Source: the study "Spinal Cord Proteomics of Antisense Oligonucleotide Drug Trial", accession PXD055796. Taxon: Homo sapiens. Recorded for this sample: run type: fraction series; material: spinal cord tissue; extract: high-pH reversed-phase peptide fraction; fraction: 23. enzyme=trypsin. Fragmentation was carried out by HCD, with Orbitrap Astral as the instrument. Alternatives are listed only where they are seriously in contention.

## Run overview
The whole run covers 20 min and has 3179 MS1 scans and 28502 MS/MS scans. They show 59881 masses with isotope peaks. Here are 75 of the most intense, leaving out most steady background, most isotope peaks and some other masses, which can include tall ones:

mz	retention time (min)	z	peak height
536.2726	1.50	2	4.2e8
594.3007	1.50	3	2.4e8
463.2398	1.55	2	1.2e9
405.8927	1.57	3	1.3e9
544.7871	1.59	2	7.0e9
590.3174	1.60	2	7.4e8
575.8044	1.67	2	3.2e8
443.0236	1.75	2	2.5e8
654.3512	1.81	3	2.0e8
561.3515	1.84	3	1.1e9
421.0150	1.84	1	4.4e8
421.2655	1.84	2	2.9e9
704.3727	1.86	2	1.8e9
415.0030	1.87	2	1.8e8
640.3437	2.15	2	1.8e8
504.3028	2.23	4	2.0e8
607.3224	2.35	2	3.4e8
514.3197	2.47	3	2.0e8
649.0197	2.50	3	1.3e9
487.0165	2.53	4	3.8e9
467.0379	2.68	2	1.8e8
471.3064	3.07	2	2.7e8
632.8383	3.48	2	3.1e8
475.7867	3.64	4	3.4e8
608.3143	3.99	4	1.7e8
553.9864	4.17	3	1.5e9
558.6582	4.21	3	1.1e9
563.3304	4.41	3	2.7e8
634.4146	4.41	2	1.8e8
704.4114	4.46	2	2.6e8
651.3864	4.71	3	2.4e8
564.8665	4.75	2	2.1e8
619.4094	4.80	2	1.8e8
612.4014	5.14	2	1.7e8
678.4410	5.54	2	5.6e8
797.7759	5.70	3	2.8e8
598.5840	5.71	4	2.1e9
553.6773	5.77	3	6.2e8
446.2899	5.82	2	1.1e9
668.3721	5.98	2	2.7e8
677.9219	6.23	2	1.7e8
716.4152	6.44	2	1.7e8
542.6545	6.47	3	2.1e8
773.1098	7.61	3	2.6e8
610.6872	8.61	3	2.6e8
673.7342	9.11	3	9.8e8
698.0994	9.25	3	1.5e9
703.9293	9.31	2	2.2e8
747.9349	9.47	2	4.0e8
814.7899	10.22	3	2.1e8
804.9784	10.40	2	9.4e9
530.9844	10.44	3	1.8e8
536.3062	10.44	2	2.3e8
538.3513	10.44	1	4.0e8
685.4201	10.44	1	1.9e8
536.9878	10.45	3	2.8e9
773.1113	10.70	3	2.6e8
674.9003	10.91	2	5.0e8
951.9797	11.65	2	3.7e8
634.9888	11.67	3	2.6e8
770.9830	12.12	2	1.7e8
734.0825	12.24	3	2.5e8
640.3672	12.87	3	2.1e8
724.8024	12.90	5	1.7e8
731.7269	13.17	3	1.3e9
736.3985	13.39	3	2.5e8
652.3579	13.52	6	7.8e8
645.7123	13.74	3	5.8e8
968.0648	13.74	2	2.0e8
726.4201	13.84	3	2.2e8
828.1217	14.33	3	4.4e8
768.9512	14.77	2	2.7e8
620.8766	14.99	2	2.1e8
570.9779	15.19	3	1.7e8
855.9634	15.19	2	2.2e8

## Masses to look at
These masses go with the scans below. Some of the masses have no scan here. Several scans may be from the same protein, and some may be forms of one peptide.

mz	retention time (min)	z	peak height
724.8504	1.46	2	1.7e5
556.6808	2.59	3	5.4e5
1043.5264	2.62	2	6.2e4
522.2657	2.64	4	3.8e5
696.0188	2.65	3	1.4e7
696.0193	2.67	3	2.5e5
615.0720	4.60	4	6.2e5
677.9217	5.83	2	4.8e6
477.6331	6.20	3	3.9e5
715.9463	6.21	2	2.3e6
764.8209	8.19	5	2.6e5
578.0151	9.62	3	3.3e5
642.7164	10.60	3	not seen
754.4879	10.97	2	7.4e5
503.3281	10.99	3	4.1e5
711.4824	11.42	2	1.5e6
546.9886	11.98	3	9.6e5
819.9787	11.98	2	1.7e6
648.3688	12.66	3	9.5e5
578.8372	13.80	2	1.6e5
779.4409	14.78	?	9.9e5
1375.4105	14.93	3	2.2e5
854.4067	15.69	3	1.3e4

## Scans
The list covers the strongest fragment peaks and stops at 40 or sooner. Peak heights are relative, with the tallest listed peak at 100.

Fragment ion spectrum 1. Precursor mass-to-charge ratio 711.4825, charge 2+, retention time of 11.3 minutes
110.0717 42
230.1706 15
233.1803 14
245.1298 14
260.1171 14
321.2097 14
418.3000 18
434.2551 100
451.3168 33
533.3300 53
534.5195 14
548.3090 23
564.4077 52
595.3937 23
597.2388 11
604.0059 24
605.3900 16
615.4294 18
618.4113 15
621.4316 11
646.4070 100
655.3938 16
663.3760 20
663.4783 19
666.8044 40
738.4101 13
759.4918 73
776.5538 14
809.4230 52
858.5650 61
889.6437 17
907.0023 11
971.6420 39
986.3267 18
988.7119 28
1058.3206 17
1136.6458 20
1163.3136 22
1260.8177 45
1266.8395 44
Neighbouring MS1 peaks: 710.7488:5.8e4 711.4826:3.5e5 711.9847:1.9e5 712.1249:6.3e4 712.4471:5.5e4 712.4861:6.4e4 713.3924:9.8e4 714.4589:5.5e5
What each peak is: 451.3168 y1 +K(tmtpro), 564.4077 y2 +L, 663.4783 y3 +V, 776.5538 y4 +L, 889.6437 y5 +L, 988.7119 y6 +V, 434.2551 b1 +(tmtpro)-E, 533.3300 b2 +V, 646.4070 b3 +L, 759.4918 b4 +L, 858.5650 b5 +V, 971.6420 b6 +L, 618.4113 a3
Best hit: (tmtpro)-EVLLVLK(tmtpro)
ID confidence: 99%
Not ruled out: n/a
Protein: Cullin-5 (CUL5, Q93034)

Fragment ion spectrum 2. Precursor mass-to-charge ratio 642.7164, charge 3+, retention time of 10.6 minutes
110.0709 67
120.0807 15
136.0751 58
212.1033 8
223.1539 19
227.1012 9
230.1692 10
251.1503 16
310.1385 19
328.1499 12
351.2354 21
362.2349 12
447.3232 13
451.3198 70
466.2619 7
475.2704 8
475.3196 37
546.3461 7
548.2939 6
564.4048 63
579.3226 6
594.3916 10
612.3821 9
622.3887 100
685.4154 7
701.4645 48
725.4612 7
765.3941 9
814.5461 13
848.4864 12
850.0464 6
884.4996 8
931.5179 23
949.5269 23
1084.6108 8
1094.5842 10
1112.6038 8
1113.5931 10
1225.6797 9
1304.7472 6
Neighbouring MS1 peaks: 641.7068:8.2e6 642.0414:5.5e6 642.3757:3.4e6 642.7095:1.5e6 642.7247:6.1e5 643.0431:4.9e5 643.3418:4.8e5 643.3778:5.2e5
What each peak is: 451.3198 y1 +K(tmtpro), 564.4048 y2 +L, 701.4645 y3 +H, 351.2354 y3^2+, 814.5461 y4 +I, 1304.7472 y8, 362.2349 b1 +(tmtpro)-G, 475.3196 b2 +I, 622.3887 b3 +F, 848.4864 b5 +PE, 949.5269 b6 +T, 1112.6038 b7 +Y, 1225.6797 b8 +I, 931.5179 b6-H2O, 1094.5842 b7-H2O, 447.3232 a2, 594.3916 a3, 223.1539 int(IH-CO), 227.1012 int(PE), 251.1503 int(IH), 310.1385 int(PET-H2O), 328.1499 int(PET), 110.0709 imm. H, 120.0807 imm. F, 136.0751 imm. Y
Best hit: (tmtpro)-GIFPETYIHLK(tmtpro)
ID confidence: 99%
Not ruled out: n/a
Protein: Dedicator of cytokinesis protein 5 (DOCK5, Q9H7D0)

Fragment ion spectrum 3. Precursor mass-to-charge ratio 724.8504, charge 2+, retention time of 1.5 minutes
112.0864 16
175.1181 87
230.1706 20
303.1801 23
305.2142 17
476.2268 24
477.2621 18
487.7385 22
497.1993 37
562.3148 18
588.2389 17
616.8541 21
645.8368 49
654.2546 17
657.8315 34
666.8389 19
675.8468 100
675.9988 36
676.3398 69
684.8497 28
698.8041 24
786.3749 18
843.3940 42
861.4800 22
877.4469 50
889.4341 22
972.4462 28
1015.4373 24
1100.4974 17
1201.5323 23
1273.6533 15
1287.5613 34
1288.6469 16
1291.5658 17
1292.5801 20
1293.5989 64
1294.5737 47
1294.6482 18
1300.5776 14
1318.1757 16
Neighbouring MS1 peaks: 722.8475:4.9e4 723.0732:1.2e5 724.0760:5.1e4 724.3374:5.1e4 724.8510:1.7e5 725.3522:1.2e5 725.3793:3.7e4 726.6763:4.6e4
What each peak is: 175.1181 y1 +R, 303.1801 y3 +GA, 786.3749 y8, 843.3940 y9 +G, 972.4462 y10 +E, 477.2621 b2 +(tmtpro)-GD, 112.0864 imm. R-NH3, 305.2142 whole tag
Best hit: (tmtpro)-GDEGPP(ox)GSEGAR
ID confidence: 35%
Not ruled out: n/a
Protein: Collagen alpha-1(VI) chain (COL6A1, P12109), if the peptide is right

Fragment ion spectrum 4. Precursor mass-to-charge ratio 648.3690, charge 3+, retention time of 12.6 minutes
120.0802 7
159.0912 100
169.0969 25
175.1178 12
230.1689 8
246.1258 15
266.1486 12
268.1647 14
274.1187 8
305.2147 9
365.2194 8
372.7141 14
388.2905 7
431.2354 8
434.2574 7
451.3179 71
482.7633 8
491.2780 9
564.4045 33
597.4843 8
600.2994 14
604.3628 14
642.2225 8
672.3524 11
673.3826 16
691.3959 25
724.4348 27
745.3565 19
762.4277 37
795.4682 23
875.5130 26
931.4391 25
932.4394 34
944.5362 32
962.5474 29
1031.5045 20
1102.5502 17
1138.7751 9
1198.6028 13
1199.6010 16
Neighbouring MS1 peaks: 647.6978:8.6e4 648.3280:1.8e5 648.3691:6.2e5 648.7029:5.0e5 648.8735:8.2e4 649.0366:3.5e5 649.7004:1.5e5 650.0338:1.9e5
What each peak is: 451.3179 y1 +K(tmtpro), 564.4045 y2 +L, 724.4348 y3 +C(cam), 795.4682 y4 +A, 434.2574 b1 +(tmtpro)-E, 491.2780 b2 +G, 604.3628 b3 +L, 691.3959 b4 +S, 762.4277 b5 +A, 875.5130 b6 +L, 962.5474 b7 +S, 482.7633 y5-NH3^2+, 673.3826 b4-H2O, 944.5362 b7-H2O, 246.1258 int(SW-CO), 274.1187 int(SW), 159.0912 imm. W, 305.2147 whole tag
Best hit: (tmtpro)-EGLSALSWAC(cam)LK(tmtpro)
ID confidence: 99%
Not ruled out: n/a
Protein: Protein TANC1 (TANC1, Q9C0D5)

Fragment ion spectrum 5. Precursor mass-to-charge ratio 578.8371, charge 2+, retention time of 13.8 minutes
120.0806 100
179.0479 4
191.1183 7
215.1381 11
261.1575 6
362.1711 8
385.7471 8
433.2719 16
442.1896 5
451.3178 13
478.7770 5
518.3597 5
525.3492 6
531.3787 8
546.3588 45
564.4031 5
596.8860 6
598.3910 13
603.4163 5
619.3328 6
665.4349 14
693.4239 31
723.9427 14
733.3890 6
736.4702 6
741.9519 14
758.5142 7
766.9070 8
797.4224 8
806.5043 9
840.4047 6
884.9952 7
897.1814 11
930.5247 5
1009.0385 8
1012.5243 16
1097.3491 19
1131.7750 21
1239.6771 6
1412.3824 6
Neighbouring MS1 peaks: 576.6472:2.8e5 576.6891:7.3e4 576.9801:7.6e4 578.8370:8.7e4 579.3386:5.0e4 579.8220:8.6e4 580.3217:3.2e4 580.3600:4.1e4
What each peak is: 433.2719 b1 +(tmtpro)-Q, 546.3588 b2 +L, 693.4239 b3 +F, 806.5043 b4 +L, 518.3597 a2, 665.4349 a3, 261.1575 int(LF), 120.0806 imm. F
Best hit: (tmtpro)-QLFLAFN
ID confidence: 80%
Not ruled out: n/a
Protein: Dedicator of cytokinesis protein 5 (DOCK5, Q9H7D0), if the peptide is right

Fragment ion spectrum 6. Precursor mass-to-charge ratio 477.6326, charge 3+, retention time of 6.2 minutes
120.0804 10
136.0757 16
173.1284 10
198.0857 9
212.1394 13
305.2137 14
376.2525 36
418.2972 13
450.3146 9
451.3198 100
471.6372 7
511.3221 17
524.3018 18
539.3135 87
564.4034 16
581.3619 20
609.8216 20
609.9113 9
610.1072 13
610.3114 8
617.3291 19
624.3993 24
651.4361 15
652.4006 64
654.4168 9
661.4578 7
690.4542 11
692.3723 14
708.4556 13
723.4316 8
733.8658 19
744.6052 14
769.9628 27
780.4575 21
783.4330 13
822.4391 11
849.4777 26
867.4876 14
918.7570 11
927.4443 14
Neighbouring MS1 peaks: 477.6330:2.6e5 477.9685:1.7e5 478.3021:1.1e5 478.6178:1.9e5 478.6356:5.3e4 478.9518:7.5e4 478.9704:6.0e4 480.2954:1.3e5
What each peak is: 451.3198 y1 +K(tmtpro), 564.4034 y2 +I, 651.4361 y3 +S, 708.4556 y4 +G, 376.2525 b1 +(tmtpro)-A, 539.3135 b2 +Y, 652.4006 b3 +L, 723.4316 b4 +A, 780.4575 b5 +G, 867.4876 b6 +S, 690.4542 y4-H2O, 849.4777 b6-H2O, 511.3221 a2, 624.3993 a3, 136.0757 imm. Y, 305.2137 whole tag
Best hit: (tmtpro)-AYLAGSIK(tmtpro)
ID confidence: 99%
Not ruled out: n/a
Protein: DENN domain-containing protein 10 (DENND10, Q8TCE6)

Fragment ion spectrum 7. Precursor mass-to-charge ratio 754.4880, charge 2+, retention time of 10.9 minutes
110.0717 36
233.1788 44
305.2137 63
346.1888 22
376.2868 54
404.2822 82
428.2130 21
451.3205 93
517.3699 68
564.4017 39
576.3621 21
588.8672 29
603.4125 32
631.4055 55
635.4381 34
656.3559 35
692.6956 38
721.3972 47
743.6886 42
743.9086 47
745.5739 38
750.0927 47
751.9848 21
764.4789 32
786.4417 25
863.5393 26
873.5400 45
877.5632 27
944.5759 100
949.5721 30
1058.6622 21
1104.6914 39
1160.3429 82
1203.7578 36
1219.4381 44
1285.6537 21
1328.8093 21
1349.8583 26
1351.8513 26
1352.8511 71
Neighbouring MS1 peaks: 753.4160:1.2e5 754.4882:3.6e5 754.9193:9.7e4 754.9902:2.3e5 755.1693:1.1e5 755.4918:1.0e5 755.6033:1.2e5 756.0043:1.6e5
What each peak is: 451.3205 y1 +K(tmtpro), 564.4017 y2 +L, 635.4381 y3 +A, 764.4789 y4 +E, 877.5632 y5 +L, 1104.6914 y7 +LN, 404.2822 b1 +(tmtpro)-V, 517.3699 b2 +L, 631.4055 b3 +N, 873.5400 b5 +LE, 944.5759 b6 +A, 376.2868 a1, 603.4125 a3, 428.2130 int(NLEA), 305.2137 whole tag
Best hit: (tmtpro)-VLNLEALK(tmtpro)
ID confidence: 99%
Not ruled out: n/a
Protein: DENN domain-containing protein 10 (DENND10, Q8TCE6) (or a close relative)

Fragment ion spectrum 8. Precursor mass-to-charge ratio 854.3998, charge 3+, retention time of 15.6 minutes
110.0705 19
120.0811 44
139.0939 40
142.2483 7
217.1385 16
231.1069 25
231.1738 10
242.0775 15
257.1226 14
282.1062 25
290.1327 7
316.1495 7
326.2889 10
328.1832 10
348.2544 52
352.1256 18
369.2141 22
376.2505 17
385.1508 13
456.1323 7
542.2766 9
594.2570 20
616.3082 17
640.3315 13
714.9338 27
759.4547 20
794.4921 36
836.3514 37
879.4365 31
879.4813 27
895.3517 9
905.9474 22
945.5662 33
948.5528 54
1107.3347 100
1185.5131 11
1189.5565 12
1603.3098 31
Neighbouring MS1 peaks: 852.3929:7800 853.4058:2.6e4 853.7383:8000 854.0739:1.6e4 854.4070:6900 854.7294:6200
What each peak is: -
Best hit: unassigned

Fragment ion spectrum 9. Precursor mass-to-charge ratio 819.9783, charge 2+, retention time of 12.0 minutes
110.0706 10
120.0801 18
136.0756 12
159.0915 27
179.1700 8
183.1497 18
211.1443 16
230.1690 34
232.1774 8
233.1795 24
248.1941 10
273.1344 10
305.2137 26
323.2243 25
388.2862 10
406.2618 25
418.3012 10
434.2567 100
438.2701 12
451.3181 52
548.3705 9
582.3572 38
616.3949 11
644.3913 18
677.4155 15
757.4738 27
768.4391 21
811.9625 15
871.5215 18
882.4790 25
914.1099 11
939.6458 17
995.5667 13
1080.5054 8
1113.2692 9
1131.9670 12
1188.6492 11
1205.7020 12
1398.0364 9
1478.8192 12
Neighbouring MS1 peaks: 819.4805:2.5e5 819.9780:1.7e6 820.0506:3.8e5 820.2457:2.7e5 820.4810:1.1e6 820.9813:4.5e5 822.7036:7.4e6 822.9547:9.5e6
What each peak is: 451.3181 y1 +K(tmtpro), 582.3572 y2 +M, 768.4391 y3 +W, 882.4790 y4 +N, 995.5667 y5 +L, 1205.7020 y7 +PL, 434.2567 b1 +(tmtpro)-E, 644.3913 b3 +PL, 757.4738 b4 +L, 871.5215 b5 +N, 1188.6492 b7 +WM, 406.2618 a1, 616.3949 a3, 183.1497 int(PL-CO), 211.1443 int(PL), 438.2701 int(PLLN), 159.0915 imm. W, 305.2137 whole tag
Best hit: (tmtpro)-EPLLNWMK(tmtpro)
ID confidence: 99%
Not ruled out: n/a
Protein: Endoplasmin (HSP90B1, P14625)

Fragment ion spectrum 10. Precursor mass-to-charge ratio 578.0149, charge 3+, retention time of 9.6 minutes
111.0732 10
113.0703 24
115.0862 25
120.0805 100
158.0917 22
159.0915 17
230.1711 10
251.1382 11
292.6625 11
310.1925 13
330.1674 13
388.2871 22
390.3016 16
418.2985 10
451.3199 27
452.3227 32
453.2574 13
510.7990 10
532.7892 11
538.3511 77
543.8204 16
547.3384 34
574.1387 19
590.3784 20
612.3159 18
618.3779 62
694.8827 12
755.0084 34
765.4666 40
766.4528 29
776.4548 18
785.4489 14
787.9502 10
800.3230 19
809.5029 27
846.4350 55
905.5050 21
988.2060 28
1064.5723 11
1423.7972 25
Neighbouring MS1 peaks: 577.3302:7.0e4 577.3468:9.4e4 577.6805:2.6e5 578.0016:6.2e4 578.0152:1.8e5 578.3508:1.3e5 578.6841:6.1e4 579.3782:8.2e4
What each peak is: -
Best hit: unknown

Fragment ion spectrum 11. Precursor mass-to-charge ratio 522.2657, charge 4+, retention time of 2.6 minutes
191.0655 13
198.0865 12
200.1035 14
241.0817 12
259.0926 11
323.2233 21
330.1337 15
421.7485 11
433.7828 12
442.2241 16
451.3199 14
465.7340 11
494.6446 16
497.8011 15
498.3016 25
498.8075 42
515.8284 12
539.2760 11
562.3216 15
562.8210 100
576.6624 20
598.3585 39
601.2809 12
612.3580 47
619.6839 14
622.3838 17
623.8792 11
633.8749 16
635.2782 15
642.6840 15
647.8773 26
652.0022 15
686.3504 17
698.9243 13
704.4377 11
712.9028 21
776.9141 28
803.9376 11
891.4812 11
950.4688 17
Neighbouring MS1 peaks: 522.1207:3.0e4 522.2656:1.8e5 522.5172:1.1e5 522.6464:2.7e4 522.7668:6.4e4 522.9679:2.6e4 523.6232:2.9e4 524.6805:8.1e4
What each peak is: 191.0655 y2 +GD, 433.7828 b2^2+ +(tmtpro)-EK(tmtpro), 498.3016 b3^2+ +E, 562.8210 b4^2+ +E, 612.3580 b5^2+ +V, 647.8773 b6^2+ +A, 776.9141 b8^2+ +EE
Best hit: (tmtpro)-EK(tmtpro)EEVAEEAQSGGD
ID confidence: 99%
Not ruled out: n/a
Protein: Gamma-synuclein (SNCG, O76070)

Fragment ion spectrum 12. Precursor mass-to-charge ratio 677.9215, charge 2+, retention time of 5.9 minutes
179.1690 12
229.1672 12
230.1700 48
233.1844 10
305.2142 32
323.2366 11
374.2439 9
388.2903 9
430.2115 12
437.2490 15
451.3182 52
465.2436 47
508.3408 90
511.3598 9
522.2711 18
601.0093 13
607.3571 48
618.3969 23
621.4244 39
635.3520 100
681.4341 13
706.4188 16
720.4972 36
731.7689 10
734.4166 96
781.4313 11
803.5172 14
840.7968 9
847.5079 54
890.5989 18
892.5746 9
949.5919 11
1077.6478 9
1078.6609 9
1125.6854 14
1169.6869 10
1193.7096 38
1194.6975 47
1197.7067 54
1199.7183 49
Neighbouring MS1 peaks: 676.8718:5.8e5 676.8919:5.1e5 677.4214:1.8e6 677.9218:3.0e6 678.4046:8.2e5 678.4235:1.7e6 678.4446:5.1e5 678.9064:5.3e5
What each peak is: 451.3182 y1 +K(tmtpro), 508.3408 y2 +G, 621.4244 y3 +I, 720.4972 y4 +V, 890.5989 y6 +GL, 465.2436 b1 +(tmtpro)-C(cam), 522.2711 b2 +G, 635.3520 b3 +L, 734.4166 b4 +V, 847.5079 b5 +I, 437.2490 a1, 607.3571 a3, 706.4188 a4, 305.2142 whole tag
Best hit: (tmtpro)-C(cam)GLVIGK(tmtpro)
ID confidence: 99%
Not ruled out: n/a
Protein: Far upstream element-binding protein 3 (FUBP3, Q96I24)

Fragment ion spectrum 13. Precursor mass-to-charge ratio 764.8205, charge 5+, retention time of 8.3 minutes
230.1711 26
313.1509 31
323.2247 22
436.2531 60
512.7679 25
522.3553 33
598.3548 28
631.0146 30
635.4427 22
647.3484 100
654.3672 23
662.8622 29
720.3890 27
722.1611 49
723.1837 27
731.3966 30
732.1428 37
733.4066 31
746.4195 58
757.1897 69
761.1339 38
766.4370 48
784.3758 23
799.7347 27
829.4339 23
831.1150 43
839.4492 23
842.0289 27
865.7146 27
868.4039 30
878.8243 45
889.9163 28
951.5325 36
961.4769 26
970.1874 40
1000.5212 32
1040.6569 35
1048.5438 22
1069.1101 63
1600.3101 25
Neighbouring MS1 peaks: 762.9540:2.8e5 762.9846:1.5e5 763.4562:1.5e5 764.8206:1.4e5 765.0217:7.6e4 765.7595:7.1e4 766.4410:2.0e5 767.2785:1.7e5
What each peak is: 522.3553 y2 +AK(tmtpro), 635.4427 y3 +I, 598.3548 y8^2+, 731.3966 y10^2+ +EH, 436.2531 b1 +(tmtpro)-M, 647.3484 b3 +PN, 746.4195 b4 +V, 313.1509 int(PNT)
Best hit: (tmtpro)-MPNVPNTQPAIMK(tmtpro)PTEEHPAYTQIAK(tmtpro) as its M+1 isotope
ID confidence: 90%
Not ruled out: n/a
Protein: Secretory carrier-associated membrane protein 1 (SCAMP1, O15126)

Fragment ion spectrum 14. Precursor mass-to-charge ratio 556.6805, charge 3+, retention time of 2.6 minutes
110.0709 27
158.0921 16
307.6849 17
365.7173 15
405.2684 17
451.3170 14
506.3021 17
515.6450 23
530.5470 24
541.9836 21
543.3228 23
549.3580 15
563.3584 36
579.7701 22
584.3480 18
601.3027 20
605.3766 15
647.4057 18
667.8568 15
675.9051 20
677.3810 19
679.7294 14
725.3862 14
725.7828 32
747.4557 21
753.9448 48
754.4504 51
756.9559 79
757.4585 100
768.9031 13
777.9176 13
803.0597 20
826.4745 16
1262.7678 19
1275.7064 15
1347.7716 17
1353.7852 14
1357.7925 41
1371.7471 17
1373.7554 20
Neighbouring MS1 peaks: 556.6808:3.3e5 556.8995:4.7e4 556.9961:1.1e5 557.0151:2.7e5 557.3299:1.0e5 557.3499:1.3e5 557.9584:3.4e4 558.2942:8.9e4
What each peak is: 543.3228 y5, 1262.7678 y9, 563.3584 b5^2+, 647.4057 b7^2+ +PA, 747.4557 b9^2+ +VT, 158.0921 y1-NH3
Best hit: (tmtpro)-TSSLK(tmtpro)PAVTR
ID confidence: 90%
Not ruled out: n/a
Protein: Cotranscriptional regulator ARB2A (ARB2A, Q8WUF8)

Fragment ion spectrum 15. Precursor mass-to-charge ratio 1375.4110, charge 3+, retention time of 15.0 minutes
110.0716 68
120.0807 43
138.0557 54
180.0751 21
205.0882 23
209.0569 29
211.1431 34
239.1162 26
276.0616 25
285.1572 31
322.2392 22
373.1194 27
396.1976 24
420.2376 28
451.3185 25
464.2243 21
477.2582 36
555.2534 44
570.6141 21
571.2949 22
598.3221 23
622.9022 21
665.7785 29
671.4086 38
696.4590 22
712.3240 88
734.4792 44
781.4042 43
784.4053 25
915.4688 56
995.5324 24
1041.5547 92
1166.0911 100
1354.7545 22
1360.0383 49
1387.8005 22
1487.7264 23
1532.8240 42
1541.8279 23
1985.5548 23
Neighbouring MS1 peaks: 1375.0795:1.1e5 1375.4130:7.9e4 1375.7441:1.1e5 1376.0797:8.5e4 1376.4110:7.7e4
What each peak is: 451.3185 y1 +K(tmtpro), 1541.8279 y27^2+, 420.2376 b1 +(tmtpro)-D, 781.4042 b4 +VFD, 1041.5547 b6 +FI, 671.4086 y10-NH3^2+, 1354.7545 y23-H2O^2+, 1532.8240 y27-H2O^2+, 120.0807 imm. F
Best hit: (tmtpro)-DVFDFIPGSDQLNVISC(cam)QGLAPSQGRPGLSLVK(tmtpro) as its M+1 isotope
ID confidence: 60%
Not ruled out: n/a
Protein: Collagen alpha-1(VI) chain (COL6A1, P12109), if the peptide is right

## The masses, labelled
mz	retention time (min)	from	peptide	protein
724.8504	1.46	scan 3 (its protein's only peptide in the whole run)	(tmtpro)-GDEGPP(ox)GSEGAR (only a guess)	COL6A1, if the peptide is right (rests on one peptide)
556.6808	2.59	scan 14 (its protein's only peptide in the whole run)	(tmtpro)-TSSLK(tmtpro)PAVTR	ARB2A (rests on one peptide)
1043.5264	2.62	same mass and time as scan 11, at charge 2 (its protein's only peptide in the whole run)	(tmtpro)-EK(tmtpro)EEVAEEAQSGGD	SNCG (rests on one peptide)
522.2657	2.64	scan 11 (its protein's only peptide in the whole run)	(tmtpro)-EK(tmtpro)EEVAEEAQSGGD	SNCG (rests on one peptide)
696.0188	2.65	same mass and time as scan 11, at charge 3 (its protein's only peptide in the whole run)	(tmtpro)-EK(tmtpro)EEVAEEAQSGGD	SNCG (rests on one peptide)
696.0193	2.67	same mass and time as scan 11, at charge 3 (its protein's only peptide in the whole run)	(tmtpro)-EK(tmtpro)EEVAEEAQSGGD	SNCG (rests on one peptide)
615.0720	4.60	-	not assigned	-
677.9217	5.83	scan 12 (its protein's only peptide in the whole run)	(tmtpro)-C(cam)GLVIGK(tmtpro)	FUBP3 (rests on one peptide)
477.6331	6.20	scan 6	(tmtpro)-AYLAGSIK(tmtpro)	DENND10
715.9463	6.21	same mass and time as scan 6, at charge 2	(tmtpro)-AYLAGSIK(tmtpro)	DENND10
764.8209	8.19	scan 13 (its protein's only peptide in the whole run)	(tmtpro)-MPNVPNTQPAIMK(tmtpro)PTEEHPAYTQIAK(tmtpro) as its M+1 isotope	SCAMP1 (rests on one peptide)
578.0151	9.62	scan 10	not assigned	-
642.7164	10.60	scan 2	(tmtpro)-GIFPETYIHLK(tmtpro)	DOCK5
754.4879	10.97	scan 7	(tmtpro)-VLNLEALK(tmtpro)	DENND10 (or a close relative)
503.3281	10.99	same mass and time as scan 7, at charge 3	(tmtpro)-VLNLEALK(tmtpro)	DENND10 (or a close relative)
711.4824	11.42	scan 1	(tmtpro)-EVLLVLK(tmtpro)	CUL5
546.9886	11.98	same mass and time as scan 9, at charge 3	(tmtpro)-EPLLNWMK(tmtpro)	HSP90B1
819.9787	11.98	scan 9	(tmtpro)-EPLLNWMK(tmtpro)	HSP90B1
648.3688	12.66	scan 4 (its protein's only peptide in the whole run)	(tmtpro)-EGLSALSWAC(cam)LK(tmtpro)	TANC1 (rests on one peptide)
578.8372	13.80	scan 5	(tmtpro)-QLFLAFN (uncertain)	DOCK5, if the peptide is right
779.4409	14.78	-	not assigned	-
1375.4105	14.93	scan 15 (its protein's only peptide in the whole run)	(tmtpro)-DVFDFIPGSDQLNVISC(cam)QGLAPSQGRPGLSLVK(tmtpro) as its M+1 isotope (uncertain)	COL6A1, if the peptide is right (rests on one peptide)
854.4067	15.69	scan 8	not assigned	-

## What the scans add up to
- Scans 6 and 7: 2 peptides of DENN domain-containing protein 10 (DENND10, Q8TCE6). These scans cover residues 153-160 and 326-333 of its 357 residues. 1 of the peptides could also come from a close relative.